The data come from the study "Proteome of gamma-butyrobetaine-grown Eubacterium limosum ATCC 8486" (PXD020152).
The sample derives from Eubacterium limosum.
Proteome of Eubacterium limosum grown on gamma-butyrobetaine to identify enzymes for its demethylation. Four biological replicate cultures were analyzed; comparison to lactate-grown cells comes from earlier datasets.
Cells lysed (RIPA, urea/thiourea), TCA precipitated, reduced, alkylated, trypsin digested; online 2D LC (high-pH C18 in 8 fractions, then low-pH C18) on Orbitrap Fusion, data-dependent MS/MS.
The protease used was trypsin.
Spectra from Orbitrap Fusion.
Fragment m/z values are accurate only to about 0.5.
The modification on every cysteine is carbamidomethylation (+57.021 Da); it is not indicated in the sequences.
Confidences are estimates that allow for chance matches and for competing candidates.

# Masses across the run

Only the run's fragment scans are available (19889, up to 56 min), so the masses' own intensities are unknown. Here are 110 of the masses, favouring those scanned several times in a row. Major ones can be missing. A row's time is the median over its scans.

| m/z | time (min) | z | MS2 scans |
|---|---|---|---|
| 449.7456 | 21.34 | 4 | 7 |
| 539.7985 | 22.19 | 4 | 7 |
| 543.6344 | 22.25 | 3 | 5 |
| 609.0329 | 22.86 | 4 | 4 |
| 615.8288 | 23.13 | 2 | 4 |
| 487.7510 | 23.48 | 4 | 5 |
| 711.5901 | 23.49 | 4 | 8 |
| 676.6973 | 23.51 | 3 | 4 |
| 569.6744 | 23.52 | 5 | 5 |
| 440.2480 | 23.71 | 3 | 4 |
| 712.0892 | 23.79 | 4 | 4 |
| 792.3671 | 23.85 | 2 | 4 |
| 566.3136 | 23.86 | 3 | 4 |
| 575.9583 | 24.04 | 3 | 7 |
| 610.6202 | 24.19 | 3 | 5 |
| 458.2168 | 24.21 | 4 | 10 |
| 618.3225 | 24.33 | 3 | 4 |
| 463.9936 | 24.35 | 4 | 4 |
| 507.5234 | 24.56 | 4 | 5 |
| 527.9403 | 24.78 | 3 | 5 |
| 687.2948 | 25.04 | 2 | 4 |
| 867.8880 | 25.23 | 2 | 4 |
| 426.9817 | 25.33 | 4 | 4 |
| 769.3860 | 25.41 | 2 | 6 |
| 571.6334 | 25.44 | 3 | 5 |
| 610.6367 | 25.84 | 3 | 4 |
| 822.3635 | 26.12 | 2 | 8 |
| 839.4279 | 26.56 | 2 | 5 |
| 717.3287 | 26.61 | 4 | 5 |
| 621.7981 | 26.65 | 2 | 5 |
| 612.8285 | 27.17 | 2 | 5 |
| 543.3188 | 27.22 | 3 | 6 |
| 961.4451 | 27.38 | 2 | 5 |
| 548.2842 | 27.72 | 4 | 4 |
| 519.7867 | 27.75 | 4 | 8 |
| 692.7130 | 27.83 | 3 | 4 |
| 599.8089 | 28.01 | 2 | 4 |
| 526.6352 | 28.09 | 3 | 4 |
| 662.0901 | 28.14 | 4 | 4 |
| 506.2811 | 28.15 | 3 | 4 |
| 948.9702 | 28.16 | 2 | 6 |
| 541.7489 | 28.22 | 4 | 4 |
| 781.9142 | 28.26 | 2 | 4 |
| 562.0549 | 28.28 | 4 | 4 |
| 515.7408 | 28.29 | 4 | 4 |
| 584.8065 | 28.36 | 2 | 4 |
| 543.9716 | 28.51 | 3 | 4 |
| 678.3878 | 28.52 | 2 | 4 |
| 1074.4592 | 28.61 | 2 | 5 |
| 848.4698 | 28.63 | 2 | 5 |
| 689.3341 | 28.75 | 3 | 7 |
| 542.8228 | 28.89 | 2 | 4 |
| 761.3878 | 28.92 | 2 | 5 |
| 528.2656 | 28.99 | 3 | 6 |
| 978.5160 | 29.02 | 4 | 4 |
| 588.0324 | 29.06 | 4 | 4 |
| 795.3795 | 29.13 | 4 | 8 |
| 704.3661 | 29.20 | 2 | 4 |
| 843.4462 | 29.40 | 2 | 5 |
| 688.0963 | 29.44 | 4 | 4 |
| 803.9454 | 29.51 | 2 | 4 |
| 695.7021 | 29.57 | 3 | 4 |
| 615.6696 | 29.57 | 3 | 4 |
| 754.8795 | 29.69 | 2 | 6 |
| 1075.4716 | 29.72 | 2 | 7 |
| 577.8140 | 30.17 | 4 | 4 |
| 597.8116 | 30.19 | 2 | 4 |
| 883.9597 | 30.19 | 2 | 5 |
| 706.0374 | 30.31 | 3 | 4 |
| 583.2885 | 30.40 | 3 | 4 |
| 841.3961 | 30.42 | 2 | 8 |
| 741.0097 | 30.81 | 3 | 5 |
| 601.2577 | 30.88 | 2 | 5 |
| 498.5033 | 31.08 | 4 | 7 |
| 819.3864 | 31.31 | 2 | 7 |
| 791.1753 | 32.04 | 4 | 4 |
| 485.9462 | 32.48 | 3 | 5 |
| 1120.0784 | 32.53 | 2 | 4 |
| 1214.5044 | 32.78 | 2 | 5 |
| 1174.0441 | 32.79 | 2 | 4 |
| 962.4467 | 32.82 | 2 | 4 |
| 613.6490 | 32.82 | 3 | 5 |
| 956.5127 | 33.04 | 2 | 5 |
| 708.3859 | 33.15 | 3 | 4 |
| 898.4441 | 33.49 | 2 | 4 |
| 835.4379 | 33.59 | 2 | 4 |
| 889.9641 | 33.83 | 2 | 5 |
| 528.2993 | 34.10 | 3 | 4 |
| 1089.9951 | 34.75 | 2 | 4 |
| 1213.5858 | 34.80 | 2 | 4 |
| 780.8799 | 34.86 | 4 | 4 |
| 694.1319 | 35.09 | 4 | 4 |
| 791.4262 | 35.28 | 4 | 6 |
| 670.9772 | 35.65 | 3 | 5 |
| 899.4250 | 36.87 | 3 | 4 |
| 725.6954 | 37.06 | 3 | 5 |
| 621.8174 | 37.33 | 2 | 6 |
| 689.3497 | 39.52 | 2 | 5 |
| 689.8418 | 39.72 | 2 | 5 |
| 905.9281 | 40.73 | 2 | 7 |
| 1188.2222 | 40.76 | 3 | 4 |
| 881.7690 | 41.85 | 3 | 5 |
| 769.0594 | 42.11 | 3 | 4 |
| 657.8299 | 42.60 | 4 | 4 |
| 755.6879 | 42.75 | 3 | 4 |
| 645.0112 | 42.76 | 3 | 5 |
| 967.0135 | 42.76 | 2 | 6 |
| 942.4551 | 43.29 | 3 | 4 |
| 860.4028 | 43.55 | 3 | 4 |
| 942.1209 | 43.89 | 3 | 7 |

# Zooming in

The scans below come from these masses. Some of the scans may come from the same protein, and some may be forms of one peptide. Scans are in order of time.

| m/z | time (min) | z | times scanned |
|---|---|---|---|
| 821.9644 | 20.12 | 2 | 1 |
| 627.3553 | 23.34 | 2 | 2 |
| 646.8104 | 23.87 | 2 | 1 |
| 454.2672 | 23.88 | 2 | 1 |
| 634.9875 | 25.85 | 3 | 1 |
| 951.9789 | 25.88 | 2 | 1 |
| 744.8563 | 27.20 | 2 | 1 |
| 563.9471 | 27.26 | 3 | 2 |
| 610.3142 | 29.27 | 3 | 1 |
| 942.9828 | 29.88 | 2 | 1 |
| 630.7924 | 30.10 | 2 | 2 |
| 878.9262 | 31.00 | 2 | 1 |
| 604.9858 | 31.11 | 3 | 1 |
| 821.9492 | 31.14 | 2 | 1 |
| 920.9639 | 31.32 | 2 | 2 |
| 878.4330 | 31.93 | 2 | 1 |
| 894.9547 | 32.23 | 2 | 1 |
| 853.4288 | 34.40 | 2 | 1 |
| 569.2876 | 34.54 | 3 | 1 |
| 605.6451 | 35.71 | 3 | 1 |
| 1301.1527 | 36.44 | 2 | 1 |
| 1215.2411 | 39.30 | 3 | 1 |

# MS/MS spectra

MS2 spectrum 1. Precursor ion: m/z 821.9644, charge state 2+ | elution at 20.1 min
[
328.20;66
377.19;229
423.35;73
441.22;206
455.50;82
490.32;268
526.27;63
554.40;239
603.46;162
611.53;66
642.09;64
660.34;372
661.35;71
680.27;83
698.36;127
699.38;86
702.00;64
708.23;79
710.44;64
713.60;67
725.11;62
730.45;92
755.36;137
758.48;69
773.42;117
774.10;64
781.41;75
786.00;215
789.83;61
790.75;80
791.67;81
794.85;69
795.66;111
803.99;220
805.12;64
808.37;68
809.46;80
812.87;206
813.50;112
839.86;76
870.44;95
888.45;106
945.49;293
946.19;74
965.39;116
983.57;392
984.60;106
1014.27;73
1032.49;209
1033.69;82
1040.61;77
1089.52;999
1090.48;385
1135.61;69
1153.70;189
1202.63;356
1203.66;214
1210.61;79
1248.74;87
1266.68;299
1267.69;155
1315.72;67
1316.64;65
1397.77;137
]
Fragment assignments: 328.20 b(3) | 377.19 y(3) | 423.35 b(4)-H2O | 441.22 b(4) | 490.32 y(4) | 526.27 a(5) | 554.40 b(5) | 603.46 y(5) | 611.53 b(6) | 660.34 y(6) | 661.35 y(6) isotope | 680.27 b(7)-H2O | 698.36 b(7) | 755.36 b(8) | 773.42 y(7) | 812.87 precursor-H2O^2 | 870.44 b(9) | 888.45 y(8) | 945.49 y(9) | 983.57 b(10) | 984.60 b(10) isotope | 1032.49 y(10) | 1040.61 b(11) | 1089.52 y(11) | 1090.48 y(11) isotope | 1135.61 b(12)-H2O | 1153.70 b(12) | 1202.63 y(12) | 1203.66 y(12) isotope | 1248.74 b(13)-H2O | 1266.68 b(13) | 1267.69 b(13) isotope | 1315.72 y(13) | 1316.64 y(13) isotope | 1397.77 b(14)
Candidate: EVVILGSGDIGLIMAR
Est. probability: 0.99
Other candidates: nothing close

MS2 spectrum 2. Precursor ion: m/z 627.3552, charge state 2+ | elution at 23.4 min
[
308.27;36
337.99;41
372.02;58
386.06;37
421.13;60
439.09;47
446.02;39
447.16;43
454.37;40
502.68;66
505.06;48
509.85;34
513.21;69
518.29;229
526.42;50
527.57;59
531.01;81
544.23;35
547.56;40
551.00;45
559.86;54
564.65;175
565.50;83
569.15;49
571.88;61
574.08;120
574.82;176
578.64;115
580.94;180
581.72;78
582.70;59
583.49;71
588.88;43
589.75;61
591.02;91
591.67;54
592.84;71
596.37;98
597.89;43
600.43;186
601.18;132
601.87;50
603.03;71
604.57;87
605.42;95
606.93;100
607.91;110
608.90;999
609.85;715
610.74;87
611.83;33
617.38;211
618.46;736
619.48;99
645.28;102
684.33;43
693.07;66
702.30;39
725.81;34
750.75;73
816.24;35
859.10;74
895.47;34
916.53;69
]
Fragment assignments: 421.13 b(4)-H2O | 439.09 b(4) | 454.37 y(4) | 601.18 y(5) | 618.46 precursor-H2O^2 | 684.33 y(6)-H2O | 702.30 y(6) | 895.47 b(8)-H2O | 916.53 y(8)
Candidate: LSHTITFIHGK
Est. probability: 0.99
Other candidates: nothing close

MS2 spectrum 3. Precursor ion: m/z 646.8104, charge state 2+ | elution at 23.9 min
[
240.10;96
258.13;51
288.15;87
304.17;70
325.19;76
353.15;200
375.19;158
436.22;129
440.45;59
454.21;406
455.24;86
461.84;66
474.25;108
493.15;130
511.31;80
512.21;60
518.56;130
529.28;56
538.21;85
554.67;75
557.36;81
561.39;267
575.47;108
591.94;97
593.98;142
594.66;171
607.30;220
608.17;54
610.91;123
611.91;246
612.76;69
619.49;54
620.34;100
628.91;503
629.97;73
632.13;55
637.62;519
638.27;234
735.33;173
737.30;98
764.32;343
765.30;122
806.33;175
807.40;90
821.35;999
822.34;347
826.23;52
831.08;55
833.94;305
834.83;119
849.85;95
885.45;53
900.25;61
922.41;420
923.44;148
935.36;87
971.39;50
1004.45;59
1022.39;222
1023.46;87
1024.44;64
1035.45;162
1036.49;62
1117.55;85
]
Fragment assignments: 240.10 b(2)-H2O | 258.13 b(2) | 304.17 y(2) | 325.19 y(5)-H2O^2 | 353.15 b(3)-H2O | 375.19 y(3) | 454.21 b(4)-H2O | 461.84 y(8)^2 | 511.31 b(5)-H2O | 529.28 b(5) | 538.21 y(4) | 637.62 precursor-H2O^2 | 737.30 b(7)-H2O | 764.32 y(6) | 765.30 y(6) isotope | 821.35 y(7) | 822.34 y(7) isotope | 900.25 b(8)-H2O | 922.41 y(8) | 923.44 y(8) isotope | 971.39 b(9)-H2O | 1035.45 y(9) | 1036.49 y(9) isotope
Candidate: EQLTGPEYAER
Est. probability: 0.99
Other candidates: nothing close

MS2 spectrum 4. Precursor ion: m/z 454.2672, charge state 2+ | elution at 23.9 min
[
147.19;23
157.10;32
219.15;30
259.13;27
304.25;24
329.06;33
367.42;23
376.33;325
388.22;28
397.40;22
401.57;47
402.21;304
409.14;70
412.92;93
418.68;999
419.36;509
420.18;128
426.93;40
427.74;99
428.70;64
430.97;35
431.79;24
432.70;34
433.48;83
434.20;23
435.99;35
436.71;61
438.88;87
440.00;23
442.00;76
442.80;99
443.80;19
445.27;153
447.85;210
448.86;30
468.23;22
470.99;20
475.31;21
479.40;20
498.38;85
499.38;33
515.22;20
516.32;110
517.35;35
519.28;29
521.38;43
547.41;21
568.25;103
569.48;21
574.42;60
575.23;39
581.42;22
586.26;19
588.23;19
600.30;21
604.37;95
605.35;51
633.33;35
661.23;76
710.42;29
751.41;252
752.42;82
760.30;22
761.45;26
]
Fragment assignments: 147.19 y(1) | 157.10 b(2) | 304.25 b(3) | 376.33 y(6)^2 | 388.22 y(3) | 445.27 precursor-H2O^2 | 586.26 y(5)-H2O | 604.37 y(5) | 633.33 b(6) | 751.41 y(6) | 752.42 y(6) isotope | 761.45 b(7)
Candidate: GVFSELKK
Est. probability: 0.90
Other candidates: nothing close

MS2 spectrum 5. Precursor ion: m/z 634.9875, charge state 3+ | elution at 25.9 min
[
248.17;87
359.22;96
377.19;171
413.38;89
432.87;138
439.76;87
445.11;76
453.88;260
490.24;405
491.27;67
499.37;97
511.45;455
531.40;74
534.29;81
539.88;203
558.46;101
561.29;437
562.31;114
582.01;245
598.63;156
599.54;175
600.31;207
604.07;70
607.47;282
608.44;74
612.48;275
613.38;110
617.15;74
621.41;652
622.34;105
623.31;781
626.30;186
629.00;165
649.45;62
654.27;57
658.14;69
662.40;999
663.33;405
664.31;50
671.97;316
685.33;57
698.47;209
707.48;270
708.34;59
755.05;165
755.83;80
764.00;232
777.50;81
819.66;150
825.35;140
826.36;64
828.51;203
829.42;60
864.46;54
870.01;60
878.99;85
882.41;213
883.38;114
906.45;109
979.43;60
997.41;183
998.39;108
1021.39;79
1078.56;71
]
Fragment assignments: 248.17 y(2) | 377.19 y(3) | 413.38 y(7)^2 | 432.87 y(8)-H2O^2 | 453.88 b(8)^2 | 490.24 y(4) | 491.27 y(4) isotope | 499.37 y(9)^2 | 511.45 b(9)^2 | 534.29 b(5) | 539.88 b(10)^2 | 561.29 y(5) | 562.31 y(5) isotope | 612.48 b(11)-H2O^2 | 621.41 b(11)^2 | 662.40 y(6) | 663.33 y(6) isotope | 671.97 b(12)^2 | 685.33 y(12)^2 | 698.47 b(13)-H2O^2 | 707.48 b(13)^2 | 755.05 b(14)-H2O^2 | 764.00 b(14)^2 | 777.50 y(14)^2 or b(7) | 825.35 y(7) | 826.36 y(7) isotope | 828.51 b(15)^2 | 864.46 y(8)-H2O | 870.01 b(16)-H2O^2 | 878.99 b(16)^2 | 882.41 y(8) | 883.38 y(8) isotope | 906.45 b(8) | 979.43 y(9)-H2O | 997.41 y(9) | 998.39 y(9) isotope | 1021.39 b(9) | 1078.56 b(10)
Candidate: IVHAINEEDGYTAIETK
Est. probability: 0.99
Other candidates: nothing close

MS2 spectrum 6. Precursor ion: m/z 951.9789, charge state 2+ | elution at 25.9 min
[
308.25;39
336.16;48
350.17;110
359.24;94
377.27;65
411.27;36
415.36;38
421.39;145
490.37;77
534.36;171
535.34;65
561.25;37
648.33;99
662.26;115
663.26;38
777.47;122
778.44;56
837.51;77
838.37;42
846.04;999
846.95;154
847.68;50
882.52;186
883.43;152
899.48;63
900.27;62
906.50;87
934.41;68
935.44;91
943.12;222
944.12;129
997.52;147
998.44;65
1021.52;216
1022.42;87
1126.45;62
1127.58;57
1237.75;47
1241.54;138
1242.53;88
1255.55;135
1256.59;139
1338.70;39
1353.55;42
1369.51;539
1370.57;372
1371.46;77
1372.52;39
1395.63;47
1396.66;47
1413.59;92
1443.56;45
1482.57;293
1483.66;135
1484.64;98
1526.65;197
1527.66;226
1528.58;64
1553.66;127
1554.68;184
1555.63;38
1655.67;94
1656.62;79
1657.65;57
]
The same neutral mass as scan 5, in a different charge state and at about the same time. The peaks in common include scan 5's b(8), b(9), y(3), y(4), y(5), y(6), y(8) and y(9).
Fragment assignments: 350.17 b(3) | 359.24 y(3)-H2O | 377.27 y(3) | 421.39 b(4) | 490.37 y(4) | 534.36 b(5) | 535.34 b(5) isotope | 561.25 y(5) | 648.33 b(6) | 662.26 y(6) | 663.26 y(6) isotope | 777.47 b(7) | 778.44 b(7) isotope | 846.04 y(15)^2 | 882.52 y(8) | 906.50 b(8) | 943.12 precursor-H2O^2 | 997.52 y(9) | 998.44 y(9) isotope | 1021.52 b(9) | 1022.42 b(9) isotope | 1126.45 y(10) | 1241.54 b(11) | 1242.53 b(11) isotope | 1255.55 y(11) | 1369.51 y(12) | 1370.57 y(12) isotope | 1395.63 b(13)-H2O | 1396.66 b(13)-NH3 | 1413.59 b(13) | 1482.57 y(13) | 1483.66 y(13) isotope | 1526.65 b(14) | 1527.66 b(14) isotope | 1553.66 y(14) | 1655.67 b(15) | 1656.62 b(15) isotope
Candidate: IVHAINEEDGYTAIETK
Est. probability: 0.99
Other candidates: nothing close

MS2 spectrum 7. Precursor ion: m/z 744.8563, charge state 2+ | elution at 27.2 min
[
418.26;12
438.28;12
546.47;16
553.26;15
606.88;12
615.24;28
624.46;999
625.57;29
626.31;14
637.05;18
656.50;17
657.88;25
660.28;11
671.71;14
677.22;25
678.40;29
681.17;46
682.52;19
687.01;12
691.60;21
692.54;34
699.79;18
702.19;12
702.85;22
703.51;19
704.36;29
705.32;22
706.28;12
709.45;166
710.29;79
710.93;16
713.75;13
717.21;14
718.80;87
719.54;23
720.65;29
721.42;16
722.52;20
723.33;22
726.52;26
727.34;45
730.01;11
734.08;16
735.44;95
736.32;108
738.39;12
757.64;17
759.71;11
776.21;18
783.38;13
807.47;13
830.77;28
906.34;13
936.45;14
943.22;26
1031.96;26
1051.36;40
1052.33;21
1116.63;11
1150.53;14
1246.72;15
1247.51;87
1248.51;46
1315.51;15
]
Fragment assignments: 624.46 y(10)^2 | 709.45 y(12)^2 | 735.44 precursor-H2O^2 | 943.22 b(9) | 1051.36 y(8) | 1052.33 y(8) isotope | 1247.51 y(10) | 1248.51 y(10) isotope
Candidate: AGIPVDETCELER
Est. probability: 0.99
Other candidates: nothing close

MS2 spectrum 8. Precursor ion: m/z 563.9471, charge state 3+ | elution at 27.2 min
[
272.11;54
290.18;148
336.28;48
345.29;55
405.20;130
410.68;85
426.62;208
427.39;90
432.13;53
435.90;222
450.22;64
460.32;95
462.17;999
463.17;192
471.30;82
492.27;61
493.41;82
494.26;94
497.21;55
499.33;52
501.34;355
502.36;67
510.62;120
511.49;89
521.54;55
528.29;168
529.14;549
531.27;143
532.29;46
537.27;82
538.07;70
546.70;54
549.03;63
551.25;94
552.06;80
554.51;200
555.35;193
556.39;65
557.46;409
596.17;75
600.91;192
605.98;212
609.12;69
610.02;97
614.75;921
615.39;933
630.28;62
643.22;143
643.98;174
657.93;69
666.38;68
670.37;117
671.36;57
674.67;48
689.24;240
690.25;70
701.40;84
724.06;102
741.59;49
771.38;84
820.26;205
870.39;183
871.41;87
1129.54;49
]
Fragment assignments: 290.18 y(2) | 345.29 y(6)^2 | 405.20 y(3) | 410.68 y(7)^2 | 435.90 b(8)^2 | 460.32 y(8)^2 | 462.17 y(4) | 463.17 y(4) isotope | 492.27 b(9)-H2O^2 | 497.21 b(4)-NH3 | 501.34 b(9)^2 | 510.62 y(9)^2 | 551.25 y(10)-H2O^2 | 605.98 b(11)-H2O^2 | 614.75 b(11)^2 | 643.22 b(12)^2 | 670.37 b(6) | 689.24 y(6) | 690.25 y(6) isotope | 771.38 b(7) | 820.26 y(7) | 870.39 b(8) | 871.41 b(8) isotope | 1129.54 b(10)
Candidate: DRIEGVTVMQVGDDR
Est. probability: 0.99
Other candidates: nothing close

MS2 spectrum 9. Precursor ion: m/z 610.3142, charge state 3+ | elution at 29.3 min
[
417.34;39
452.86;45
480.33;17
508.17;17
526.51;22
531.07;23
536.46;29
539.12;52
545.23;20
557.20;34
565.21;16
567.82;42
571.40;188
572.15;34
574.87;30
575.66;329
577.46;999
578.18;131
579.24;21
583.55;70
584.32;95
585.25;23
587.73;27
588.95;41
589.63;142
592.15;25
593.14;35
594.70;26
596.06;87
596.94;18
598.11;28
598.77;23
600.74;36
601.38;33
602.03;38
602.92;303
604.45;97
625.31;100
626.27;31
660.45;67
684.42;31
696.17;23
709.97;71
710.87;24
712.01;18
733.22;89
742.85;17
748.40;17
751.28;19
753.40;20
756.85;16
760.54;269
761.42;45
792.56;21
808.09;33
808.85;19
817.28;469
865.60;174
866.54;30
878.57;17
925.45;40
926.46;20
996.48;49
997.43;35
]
Fragment assignments: 417.34 b(8)^2 | 452.86 b(9)^2 | 571.40 y(16)-H2O^3 | 577.46 y(16)^3 | 602.92 y(11)^2 | 604.45 precursor-H2O^3 | 625.31 b(6) | 626.27 b(6) isotope | 660.45 y(12)^2 | 709.97 y(13)^2 | 753.40 y(6) | 760.54 y(14)^2 | 817.28 y(15)^2 | 865.60 y(16)^2 | 925.45 y(8) | 926.46 y(8) isotope | 996.48 y(9) | 997.43 y(9) isotope
Candidate: VPLTVDAHAGDSWYAVK
Est. probability: 0.99
Other candidates: nothing close

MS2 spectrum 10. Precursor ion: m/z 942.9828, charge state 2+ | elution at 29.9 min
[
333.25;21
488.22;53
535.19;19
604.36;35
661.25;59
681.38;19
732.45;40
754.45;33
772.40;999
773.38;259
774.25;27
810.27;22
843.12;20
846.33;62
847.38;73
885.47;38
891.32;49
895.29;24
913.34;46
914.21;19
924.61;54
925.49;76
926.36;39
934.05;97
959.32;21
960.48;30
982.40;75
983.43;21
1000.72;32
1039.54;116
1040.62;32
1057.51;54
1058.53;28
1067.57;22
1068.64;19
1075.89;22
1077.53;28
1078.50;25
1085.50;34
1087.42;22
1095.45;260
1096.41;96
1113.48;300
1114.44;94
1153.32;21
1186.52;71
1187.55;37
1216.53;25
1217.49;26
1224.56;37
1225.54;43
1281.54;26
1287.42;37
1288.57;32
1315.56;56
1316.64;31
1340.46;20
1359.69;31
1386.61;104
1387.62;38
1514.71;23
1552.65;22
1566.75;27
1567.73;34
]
Fragment assignments: 333.25 y(3) | 604.36 y(6) | 681.38 b(7)-H2O | 772.40 y(8) | 773.38 y(8) isotope | 810.27 b(8)-H2O | 885.47 y(9) | 934.05 precursor-H2O^2 | 982.40 b(10)-H2O | 1039.54 y(11)-H2O | 1040.62 y(11)-H2O isotope | 1057.51 y(11) | 1058.53 y(11) isotope | 1085.50 a(11) | 1095.45 b(11)-H2O | 1113.48 b(11) | 1114.44 b(11) isotope | 1186.52 y(12) | 1187.55 y(12) isotope | 1281.54 b(13) | 1315.56 y(13) | 1316.64 y(13) isotope | 1386.61 y(14) | 1387.62 y(14) isotope | 1514.71 y(15) | 1552.65 b(16)
Candidate: SIGIQAEEDGIPAGTLGEK
Est. probability: 0.99
Other candidates: nothing close

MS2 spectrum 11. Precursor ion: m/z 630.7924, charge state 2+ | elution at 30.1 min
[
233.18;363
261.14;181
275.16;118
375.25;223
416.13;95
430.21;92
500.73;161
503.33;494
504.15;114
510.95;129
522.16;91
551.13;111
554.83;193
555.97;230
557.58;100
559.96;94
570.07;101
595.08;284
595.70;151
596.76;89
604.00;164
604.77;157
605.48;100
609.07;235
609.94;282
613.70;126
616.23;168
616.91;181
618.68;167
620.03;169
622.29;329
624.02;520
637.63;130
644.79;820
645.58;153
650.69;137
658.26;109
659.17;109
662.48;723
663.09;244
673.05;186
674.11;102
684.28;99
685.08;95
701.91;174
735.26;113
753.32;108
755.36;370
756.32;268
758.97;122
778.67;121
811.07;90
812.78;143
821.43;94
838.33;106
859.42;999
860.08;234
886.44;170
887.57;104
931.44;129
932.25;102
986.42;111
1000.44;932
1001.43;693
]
Fragment assignments: 233.18 a(2) | 261.14 b(2) | 275.16 y(3) | 375.25 b(3) | 500.73 y(9)^2 | 755.36 y(7) | 838.33 b(7)-NH3 | 886.44 y(8) | 887.57 y(8) isotope | 986.42 b(8) | 1000.44 y(9) | 1001.43 y(9) isotope
Candidate: FINMEGYMAGK
Est. probability: 0.99
Other candidates: nothing close

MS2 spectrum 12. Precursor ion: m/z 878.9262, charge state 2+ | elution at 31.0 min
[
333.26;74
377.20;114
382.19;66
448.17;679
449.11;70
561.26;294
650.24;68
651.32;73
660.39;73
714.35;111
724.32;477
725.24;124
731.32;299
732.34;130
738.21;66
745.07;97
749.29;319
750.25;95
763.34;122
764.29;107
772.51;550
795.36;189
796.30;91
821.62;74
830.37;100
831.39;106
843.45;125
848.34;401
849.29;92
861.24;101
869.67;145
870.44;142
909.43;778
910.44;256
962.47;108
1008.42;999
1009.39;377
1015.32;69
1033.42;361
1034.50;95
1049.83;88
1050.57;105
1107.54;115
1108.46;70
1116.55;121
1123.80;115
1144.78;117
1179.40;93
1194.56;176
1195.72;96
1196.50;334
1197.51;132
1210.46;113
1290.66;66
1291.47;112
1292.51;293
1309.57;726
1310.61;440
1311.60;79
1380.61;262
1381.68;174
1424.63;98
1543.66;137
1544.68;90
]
Fragment assignments: 333.26 y(3) | 377.20 b(3) | 448.17 y(4) or b(4) | 561.26 y(5) | 650.24 b(6) | 724.32 y(6) | 725.24 y(6) isotope | 731.32 b(7)-H2O | 749.29 b(7) | 750.25 b(7) isotope | 763.34 y(14)-H2O^2 | 772.51 y(14)^2 | 795.36 y(7) | 796.30 y(7) isotope | 830.37 b(8)-H2O | 831.39 b(8)-NH3 | 848.34 b(8) | 849.29 b(8) isotope | 869.67 precursor-H2O^2 | 909.43 y(8) | 910.44 y(8) isotope | 962.47 b(9) | 1008.42 y(9) | 1009.39 y(9) isotope | 1015.32 b(10)-H2O | 1033.42 b(10) | 1034.50 b(10) isotope | 1107.54 y(10) | 1108.46 y(10) isotope | 1179.40 b(11)-NH3 | 1194.56 y(11) | 1195.72 y(11) isotope | 1196.50 b(11) | 1197.51 b(11) isotope | 1291.47 y(12)-H2O or b(12)-H2O | 1292.51 y(12)-NH3 or b(12)-NH3 | 1309.57 y(12) | 1310.61 y(12) isotope | 1380.61 y(13) | 1381.68 y(13) isotope | 1424.63 b(13) | 1543.66 y(14) | 1544.68 y(14) isotope
Candidate: NVYADSVVNAYIN[Deamidated]GEK
Est. probability: 0.90
Other candidates: nothing close

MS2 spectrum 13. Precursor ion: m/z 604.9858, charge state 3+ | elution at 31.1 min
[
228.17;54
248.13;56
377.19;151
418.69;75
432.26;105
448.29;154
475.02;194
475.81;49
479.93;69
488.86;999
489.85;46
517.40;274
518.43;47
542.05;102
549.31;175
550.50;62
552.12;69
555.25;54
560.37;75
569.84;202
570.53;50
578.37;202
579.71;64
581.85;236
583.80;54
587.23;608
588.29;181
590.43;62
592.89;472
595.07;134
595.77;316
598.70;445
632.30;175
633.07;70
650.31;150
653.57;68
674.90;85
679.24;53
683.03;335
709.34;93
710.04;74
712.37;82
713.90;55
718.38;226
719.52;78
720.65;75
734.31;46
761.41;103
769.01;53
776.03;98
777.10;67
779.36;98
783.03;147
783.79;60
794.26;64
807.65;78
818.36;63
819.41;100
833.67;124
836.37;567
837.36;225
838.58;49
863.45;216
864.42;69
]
Fragment assignments: 248.13 y(2) | 377.19 y(3) | 418.69 y(8)^2 | 432.26 b(8)^2 | 448.29 y(4) | 488.86 b(9)^2 | 517.40 b(10)^2 | 549.31 y(5) | 550.50 y(5) isotope | 581.85 b(11)^2 | 598.70 precursor-H2O^3 | 650.31 y(6) | 683.03 b(13)^2 | 709.34 b(14)-H2O^2 | 718.38 b(14)^2 | 761.41 y(7)-H2O | 779.36 y(7) | 783.03 b(15)^2 | 818.36 y(8)-H2O | 819.41 y(8)-NH3 | 833.67 b(16)^2 | 836.37 y(8) | 837.36 y(8) isotope | 863.45 b(8) | 864.42 b(8) isotope
Candidate: VAHEIAELLGETTAETK isolated at M+1
Est. probability: 0.99
Other candidates: nothing close

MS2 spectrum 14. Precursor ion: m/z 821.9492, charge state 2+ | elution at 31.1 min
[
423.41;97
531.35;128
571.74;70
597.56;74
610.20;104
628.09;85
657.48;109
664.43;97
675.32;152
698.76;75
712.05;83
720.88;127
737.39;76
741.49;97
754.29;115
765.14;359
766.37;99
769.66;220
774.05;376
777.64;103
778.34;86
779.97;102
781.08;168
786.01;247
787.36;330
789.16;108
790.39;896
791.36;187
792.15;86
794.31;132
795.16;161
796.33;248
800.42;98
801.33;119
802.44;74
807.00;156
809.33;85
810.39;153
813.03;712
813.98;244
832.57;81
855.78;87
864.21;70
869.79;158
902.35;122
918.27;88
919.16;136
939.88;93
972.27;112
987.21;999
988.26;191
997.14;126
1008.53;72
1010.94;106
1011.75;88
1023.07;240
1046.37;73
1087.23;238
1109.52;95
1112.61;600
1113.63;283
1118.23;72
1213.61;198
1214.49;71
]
Fragment assignments: 531.35 b(5) | 610.20 b(6)-H2O | 628.09 b(6) | 664.43 y(13)^2 | 720.88 y(14)^2 | 741.49 b(7) | 774.05 y(8) | 813.03 precursor-H2O^2 | 902.35 y(9) | 1112.61 y(11) | 1113.63 y(11) isotope | 1213.61 y(12) | 1214.49 y(12) isotope
Candidate: MALNTPIQGSAADIIK
Est. probability: 0.90
Other candidates: nothing close

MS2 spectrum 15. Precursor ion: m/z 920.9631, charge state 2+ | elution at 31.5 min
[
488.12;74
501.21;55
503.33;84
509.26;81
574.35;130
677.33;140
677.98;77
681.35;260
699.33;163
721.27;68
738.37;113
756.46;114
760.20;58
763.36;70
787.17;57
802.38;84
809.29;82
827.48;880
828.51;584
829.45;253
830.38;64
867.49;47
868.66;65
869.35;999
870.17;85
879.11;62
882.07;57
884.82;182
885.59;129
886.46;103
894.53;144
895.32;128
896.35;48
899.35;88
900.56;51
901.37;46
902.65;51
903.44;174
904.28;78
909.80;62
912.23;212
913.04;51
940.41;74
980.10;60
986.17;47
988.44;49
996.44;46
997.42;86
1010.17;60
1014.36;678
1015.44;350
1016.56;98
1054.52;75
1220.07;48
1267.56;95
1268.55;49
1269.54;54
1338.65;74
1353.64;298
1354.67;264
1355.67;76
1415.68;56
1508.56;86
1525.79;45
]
Fragment assignments: 488.12 b(5) | 503.33 y(5) | 574.35 y(6) | 677.33 y(14)^2 | 763.36 y(16)^2 | 787.17 b(8) | 827.48 y(9) | 828.51 y(9) isotope | 912.23 precursor-H2O^2 | 940.41 y(10) | 996.44 b(10)-H2O | 997.42 b(10)-NH3 | 1014.36 b(10) | 1015.44 b(10) isotope | 1054.52 y(11) | 1267.56 b(13) | 1268.55 b(13) isotope | 1338.65 b(14) | 1353.64 y(14) | 1354.67 y(14) isotope | 1508.56 b(16) | 1525.79 y(16)
Candidate: ALMGDPSDNIPGVAGIGEK
Est. probability: 0.99
Other candidates: nothing close

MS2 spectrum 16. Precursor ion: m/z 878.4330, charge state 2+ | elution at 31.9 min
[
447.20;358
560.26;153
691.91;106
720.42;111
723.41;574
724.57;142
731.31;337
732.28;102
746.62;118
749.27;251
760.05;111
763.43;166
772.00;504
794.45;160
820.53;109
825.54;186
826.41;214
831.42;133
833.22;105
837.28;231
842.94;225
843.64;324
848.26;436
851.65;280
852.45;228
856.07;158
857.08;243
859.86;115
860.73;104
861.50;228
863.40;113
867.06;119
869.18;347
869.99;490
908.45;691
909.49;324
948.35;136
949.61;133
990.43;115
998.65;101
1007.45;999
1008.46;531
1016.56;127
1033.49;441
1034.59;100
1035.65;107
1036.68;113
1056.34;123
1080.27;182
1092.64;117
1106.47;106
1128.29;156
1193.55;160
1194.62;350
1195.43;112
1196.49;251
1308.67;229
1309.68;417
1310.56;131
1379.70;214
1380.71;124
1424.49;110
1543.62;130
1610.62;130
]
Compared with scan 12, the neutral mass is about 0.99 Da lighter. The peaks in common include scan 12's b(7), b(10) and b(11).
Fragment assignments: 447.20 y(4) | 560.26 y(5) | 723.41 y(6) | 724.57 y(6) isotope | 731.31 b(7)-H2O | 749.27 b(7) | 772.00 y(14)^2 | 794.45 y(7) | 831.42 b(8)-NH3 | 869.18 precursor-H2O^2 | 908.45 y(8) | 909.49 y(8) isotope | 1007.45 y(9) | 1008.46 y(9) isotope | 1016.56 b(10)-NH3 | 1033.49 b(10) | 1034.59 b(10) isotope | 1106.47 y(10) | 1193.55 y(11) | 1196.49 b(11) | 1308.67 y(12) | 1309.68 b(12) | 1310.56 b(12) isotope | 1379.70 y(13) | 1380.71 y(13) isotope
Candidate: NVYADSVVNAYINGEK
Est. probability: 0.99
Other candidates: nothing close

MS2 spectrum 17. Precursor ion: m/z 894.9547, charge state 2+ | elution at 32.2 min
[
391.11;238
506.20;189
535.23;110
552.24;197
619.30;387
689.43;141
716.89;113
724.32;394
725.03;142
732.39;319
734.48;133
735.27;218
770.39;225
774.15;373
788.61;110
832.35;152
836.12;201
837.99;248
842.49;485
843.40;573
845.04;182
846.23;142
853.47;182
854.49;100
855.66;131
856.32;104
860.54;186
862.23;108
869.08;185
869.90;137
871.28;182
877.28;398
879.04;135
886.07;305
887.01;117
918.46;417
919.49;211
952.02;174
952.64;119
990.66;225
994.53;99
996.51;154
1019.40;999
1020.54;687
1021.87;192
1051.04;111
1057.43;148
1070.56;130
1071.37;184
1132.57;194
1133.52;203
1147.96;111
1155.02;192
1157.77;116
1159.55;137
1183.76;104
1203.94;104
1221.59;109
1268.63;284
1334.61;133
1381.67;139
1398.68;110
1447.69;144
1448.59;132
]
Fragment assignments: 391.11 y(3) | 506.20 y(4) | 552.24 b(5)-H2O | 619.30 y(5) | 724.32 y(13)^2 | 732.39 y(6) | 770.39 b(7) | 774.15 y(14)^2 | 843.40 y(7)-H2O or a(8) | 853.47 b(8)-H2O | 854.49 b(8)-H2O isotope | 886.07 precursor-H2O^2 | 918.46 y(8) | 919.49 y(8) isotope | 1019.40 y(9) | 1020.54 y(9) isotope | 1057.43 b(10) | 1132.57 y(10) | 1381.67 b(13)-NH3 | 1398.68 b(13) | 1447.69 y(13) | 1448.59 y(13) isotope
Candidate: ELVNNSITGEILDSER
Est. probability: 0.99
Other candidates: nothing close

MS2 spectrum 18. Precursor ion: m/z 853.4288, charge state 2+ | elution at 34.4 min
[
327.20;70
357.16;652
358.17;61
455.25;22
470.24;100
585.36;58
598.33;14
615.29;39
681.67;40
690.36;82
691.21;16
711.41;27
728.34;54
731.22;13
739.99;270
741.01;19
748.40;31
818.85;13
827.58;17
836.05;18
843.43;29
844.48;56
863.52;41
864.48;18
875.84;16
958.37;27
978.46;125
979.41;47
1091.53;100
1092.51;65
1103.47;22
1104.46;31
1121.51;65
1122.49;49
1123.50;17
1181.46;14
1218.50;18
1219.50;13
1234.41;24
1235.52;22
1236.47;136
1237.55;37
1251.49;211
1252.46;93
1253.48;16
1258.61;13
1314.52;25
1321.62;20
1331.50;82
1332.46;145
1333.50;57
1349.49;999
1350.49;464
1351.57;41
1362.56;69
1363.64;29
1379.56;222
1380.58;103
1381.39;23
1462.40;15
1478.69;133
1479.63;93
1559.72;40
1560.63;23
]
Fragment assignments: 327.20 b(3) | 357.16 y(3) | 358.17 y(3) isotope | 455.25 b(4) | 470.24 y(4) | 585.36 y(5) | 615.29 b(5) | 690.36 y(11)^2 | 711.41 b(6)-NH3 | 728.34 b(6) | 739.99 y(12)^2 | 748.40 y(6) | 843.43 b(7) | 844.48 precursor-H2O^2 | 863.52 y(7) | 864.48 y(7) isotope | 958.37 b(8) | 978.46 y(8) | 979.41 y(8) isotope | 1091.53 y(9) | 1092.51 y(9) isotope | 1103.47 b(9)-H2O | 1104.46 b(9)-NH3 | 1121.51 b(9) | 1122.49 b(9) isotope | 1218.50 b(10)-H2O | 1236.47 b(10) | 1237.55 b(10) isotope | 1251.49 y(10) | 1252.46 y(10) isotope | 1321.62 a(11) | 1331.50 b(11)-H2O | 1332.46 b(11)-NH3 | 1333.50 b(11)-NH3 isotope | 1349.49 b(11) | 1350.49 b(11) isotope | 1362.56 y(11)-NH3 | 1363.64 y(11)-NH3 isotope | 1379.56 y(11) | 1380.58 y(11) isotope | 1478.69 y(12) | 1479.63 y(12) isotope | 1559.72 b(13) | 1560.63 b(13) isotope
Candidate: NIVQCLDDYDIPLK
Est. probability: 0.99
Other candidates: nothing close

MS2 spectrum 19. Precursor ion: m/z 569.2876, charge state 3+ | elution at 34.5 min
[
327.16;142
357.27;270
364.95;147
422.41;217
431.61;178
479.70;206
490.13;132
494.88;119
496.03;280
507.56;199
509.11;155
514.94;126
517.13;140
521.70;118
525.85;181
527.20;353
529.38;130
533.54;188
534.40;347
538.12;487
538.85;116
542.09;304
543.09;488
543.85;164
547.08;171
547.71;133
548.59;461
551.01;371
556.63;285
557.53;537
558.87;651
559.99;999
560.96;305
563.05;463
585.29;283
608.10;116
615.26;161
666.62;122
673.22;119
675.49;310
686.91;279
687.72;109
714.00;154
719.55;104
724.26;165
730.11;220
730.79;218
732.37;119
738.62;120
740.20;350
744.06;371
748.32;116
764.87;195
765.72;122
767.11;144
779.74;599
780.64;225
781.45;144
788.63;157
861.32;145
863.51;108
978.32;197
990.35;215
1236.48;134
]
Same neutral mass as scan 18, in a different charge state and at about the same time. The peaks in common include scan 18's b(5), b(10), y(3), y(5), y(6), y(7), y(8) and y(12)^2.
Fragment assignments: 327.16 b(3) | 357.27 y(3) | 422.41 b(7)^2 | 479.70 b(8)^2 | 490.13 y(8)^2 | 585.29 y(5) | 615.26 b(5) | 675.49 b(11)^2 | 740.20 y(12)^2 | 748.32 y(6) | 863.51 y(7) | 978.32 y(8) | 1236.48 b(10)
Candidate: NIVQCLDDYDIPLK
Est. probability: 0.99
Other candidates: nothing close

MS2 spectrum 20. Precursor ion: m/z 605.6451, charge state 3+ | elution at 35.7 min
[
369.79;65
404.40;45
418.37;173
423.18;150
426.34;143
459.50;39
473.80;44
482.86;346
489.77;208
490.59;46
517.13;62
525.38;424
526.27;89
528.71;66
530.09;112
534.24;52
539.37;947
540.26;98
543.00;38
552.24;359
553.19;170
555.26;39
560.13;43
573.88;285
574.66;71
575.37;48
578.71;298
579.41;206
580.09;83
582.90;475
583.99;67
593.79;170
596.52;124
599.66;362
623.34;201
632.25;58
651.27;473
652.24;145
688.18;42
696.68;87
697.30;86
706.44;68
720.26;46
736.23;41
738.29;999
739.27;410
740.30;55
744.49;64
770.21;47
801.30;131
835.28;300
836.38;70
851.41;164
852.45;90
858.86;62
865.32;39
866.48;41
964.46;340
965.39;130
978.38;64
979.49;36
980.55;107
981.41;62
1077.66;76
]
Fragment assignments: 369.79 y(6)^2 | 418.37 b(7)^2 | 423.18 y(3) | 426.34 y(7)^2 | 482.86 b(8)^2 | 539.37 b(9)^2 | 552.24 y(4) | 553.19 y(4) isotope | 555.26 y(9)^2 | 573.88 b(10)-H2O^2 | 582.90 b(10)^2 | 599.66 precursor-H2O^3 | 623.34 b(11)-H2O^2 | 632.25 b(11)^2 | 651.27 y(5) | 652.24 y(5) isotope | 696.68 b(12)^2 | 706.44 b(6) | 720.26 y(6)-H2O | 738.29 y(6) | 739.27 y(6) isotope | 744.49 y(12)^2 | 801.30 y(13)^2 | 835.28 b(7) or b(14)^2 | 851.41 y(7) | 852.45 y(7) isotope | 964.46 b(8) | 965.39 b(8) isotope | 980.55 y(8) | 981.41 y(8) isotope | 1077.66 b(9)
Candidate: VDIHQLEELSVEFEK
Est. probability: 0.99
Other candidates: nothing close

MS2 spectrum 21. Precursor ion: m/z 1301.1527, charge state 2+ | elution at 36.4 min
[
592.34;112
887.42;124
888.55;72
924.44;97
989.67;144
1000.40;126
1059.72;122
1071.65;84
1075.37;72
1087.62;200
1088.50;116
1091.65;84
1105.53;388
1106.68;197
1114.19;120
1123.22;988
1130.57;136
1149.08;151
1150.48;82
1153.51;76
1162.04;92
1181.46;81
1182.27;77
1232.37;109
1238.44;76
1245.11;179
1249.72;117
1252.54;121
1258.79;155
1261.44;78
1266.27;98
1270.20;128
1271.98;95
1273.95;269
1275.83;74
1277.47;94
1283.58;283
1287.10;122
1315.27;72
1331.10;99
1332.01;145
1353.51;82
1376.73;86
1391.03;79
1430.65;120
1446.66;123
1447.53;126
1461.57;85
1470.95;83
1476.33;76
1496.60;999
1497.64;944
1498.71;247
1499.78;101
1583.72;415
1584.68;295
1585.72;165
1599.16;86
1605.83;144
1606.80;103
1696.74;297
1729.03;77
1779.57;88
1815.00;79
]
Fragment assignments: 592.34 b(5) | 887.42 b(8)-H2O | 888.55 b(8)-H2O isotope | 1000.40 b(9)-H2O | 1087.62 b(10)-H2O | 1088.50 b(10)-H2O isotope | 1105.53 b(10) | 1106.68 b(10) isotope | 1130.57 y(21)^2 | 1496.60 y(14) | 1497.64 y(14) isotope | 1583.72 y(15) | 1584.68 y(15) isotope | 1696.74 y(16) | 1815.00 b(17)
Candidate: ELVYSVDVLSPPEAIDSPDALDTR
Est. probability: 0.90
Other candidates: nothing close

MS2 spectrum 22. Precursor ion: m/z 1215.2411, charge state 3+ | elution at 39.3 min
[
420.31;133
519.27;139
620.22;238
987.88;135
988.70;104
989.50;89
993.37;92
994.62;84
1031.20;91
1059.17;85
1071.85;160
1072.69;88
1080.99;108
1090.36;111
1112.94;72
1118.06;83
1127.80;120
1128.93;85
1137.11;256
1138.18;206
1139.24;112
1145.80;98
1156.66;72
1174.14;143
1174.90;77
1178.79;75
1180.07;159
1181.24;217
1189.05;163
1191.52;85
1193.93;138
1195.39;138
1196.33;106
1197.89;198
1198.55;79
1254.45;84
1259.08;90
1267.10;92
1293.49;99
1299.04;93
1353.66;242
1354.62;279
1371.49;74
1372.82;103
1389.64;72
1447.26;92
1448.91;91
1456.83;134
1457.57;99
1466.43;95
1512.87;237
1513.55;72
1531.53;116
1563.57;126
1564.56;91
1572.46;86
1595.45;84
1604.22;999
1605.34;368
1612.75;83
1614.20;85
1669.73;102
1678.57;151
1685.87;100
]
Fragment assignments: 420.31 y(3) | 519.27 y(4) | 620.22 y(5) | 993.37 y(8) | 1137.11 b(22)-H2O^2 | 1178.79 y(10)-NH3 | 1195.39 y(10) | 1196.33 y(10) isotope | 1259.08 y(23)^2 | 1353.66 y(12) | 1371.49 y(25)^2 | 1447.26 b(28)-H2O^2 | 1457.57 y(27)^2 | 1512.87 b(29)^2 | 1563.57 b(30)^2 | 1604.22 b(31)-H2O^2 | 1612.75 b(31)^2 | 1678.57 b(32)^2
Candidate: ILSDDGEGDEPVAASDIQYTTIGTTTEMITVMNR
Est. probability: 0.90
Other candidates: nothing close

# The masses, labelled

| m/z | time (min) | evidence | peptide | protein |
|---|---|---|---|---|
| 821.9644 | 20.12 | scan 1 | EVVILGSGDIGLIMAR | Pyridine nucleotide-disulfide oxidoreductase (A0AAC9QVN9) |
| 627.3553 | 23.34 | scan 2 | LSHTITFIHGK | Pyridine nucleotide-disulfide oxidoreductase (A0AAC9QVN9) |
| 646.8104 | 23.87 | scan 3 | EQLTGPEYAER | Pyridine nucleotide-disulfide oxidoreductase (A0AAC9QVN9) |
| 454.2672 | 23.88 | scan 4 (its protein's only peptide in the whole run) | GVFSELKK | secE (rests on one peptide) |
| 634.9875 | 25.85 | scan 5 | IVHAINEEDGYTAIETK | Pyridine nucleotide-disulfide oxidoreductase (A0AAC9QVN9) |
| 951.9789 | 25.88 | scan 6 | IVHAINEEDGYTAIETK | Pyridine nucleotide-disulfide oxidoreductase (A0AAC9QVN9) |
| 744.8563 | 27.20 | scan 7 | AGIPVDETCELER | Extradiol ring-cleavage dioxygenase (A0AAC9W4N4) |
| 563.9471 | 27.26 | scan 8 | DRIEGVTVMQVGDDR | Pyridine nucleotide-disulfide oxidoreductase (A0AAC9QVN9) |
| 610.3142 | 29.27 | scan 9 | VPLTVDAHAGDSWYAVK | polA |
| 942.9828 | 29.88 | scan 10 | SIGIQAEEDGIPAGTLGEK | Extradiol ring-cleavage dioxygenase (A0AAC9W4N4) |
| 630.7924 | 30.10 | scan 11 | FINMEGYMAGK | Pyridine nucleotide-disulfide oxidoreductase (A0AAC9QVN9) |
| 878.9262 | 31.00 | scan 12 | NVYADSVVNAYIN[Deamidated]GEK | Pyridine nucleotide-disulfide oxidoreductase (A0AAC9QVN9) |
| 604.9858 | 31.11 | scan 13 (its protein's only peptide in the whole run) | VAHEIAELLGETTAETK isolated at M+1 | Hydrogenase assembly protein HupF (A0AAC9QVR8) (rests on one peptide) |
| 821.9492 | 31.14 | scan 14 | MALNTPIQGSAADIIK | polA |
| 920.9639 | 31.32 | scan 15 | ALMGDPSDNIPGVAGIGEK | polA |
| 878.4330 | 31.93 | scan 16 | NVYADSVVNAYINGEK | Pyridine nucleotide-disulfide oxidoreductase (A0AAC9QVN9) |
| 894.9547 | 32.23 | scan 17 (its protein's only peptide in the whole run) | ELVNNSITGEILDSER | Major membrane immunogen, membrane-anchored lipoprotein (A0ABT5UKI5) (rests on one peptide) |
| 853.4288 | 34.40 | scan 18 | NIVQCLDDYDIPLK | Pyridine nucleotide-disulfide oxidoreductase (A0AAC9QVN9) |
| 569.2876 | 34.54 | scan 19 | NIVQCLDDYDIPLK | Pyridine nucleotide-disulfide oxidoreductase (A0AAC9QVN9) |
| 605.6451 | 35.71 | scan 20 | VDIHQLEELSVEFEK | polA |
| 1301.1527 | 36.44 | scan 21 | ELVYSVDVLSPPEAIDSPDALDTR | Extradiol ring-cleavage dioxygenase (A0AAC9W4N4) |
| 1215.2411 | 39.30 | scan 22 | ILSDDGEGDEPVAASDIQYTTIGTTTEMITVMNR | polA |

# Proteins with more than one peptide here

- Scans 1, 2, 3, 5, 6, 8, 11, 12, 16, 18 and 19: 8 peptides of Pyridine nucleotide-disulfide oxidoreductase (B2M23_13985, A0AAC9QVN9). These scans cover residues 57-67, 96-112, 147-173, 198-237 and 366-381 of its 424 residues.
- Scans 7, 10 and 21: 3 peptides of Extradiol ring-cleavage dioxygenase (B2M23_16975, A0AAC9W4N4). These scans cover residues 96-114, 383-406 and 442-454 of its 461 residues.
- Scans 9, 14, 15, 20 and 22: 5 peptides of DNA polymerase I (polA, A0AAC9W3V8). These scans cover residues 182-200, 285-318, 503-517, 799-814 and 869-885 of its 885 residues.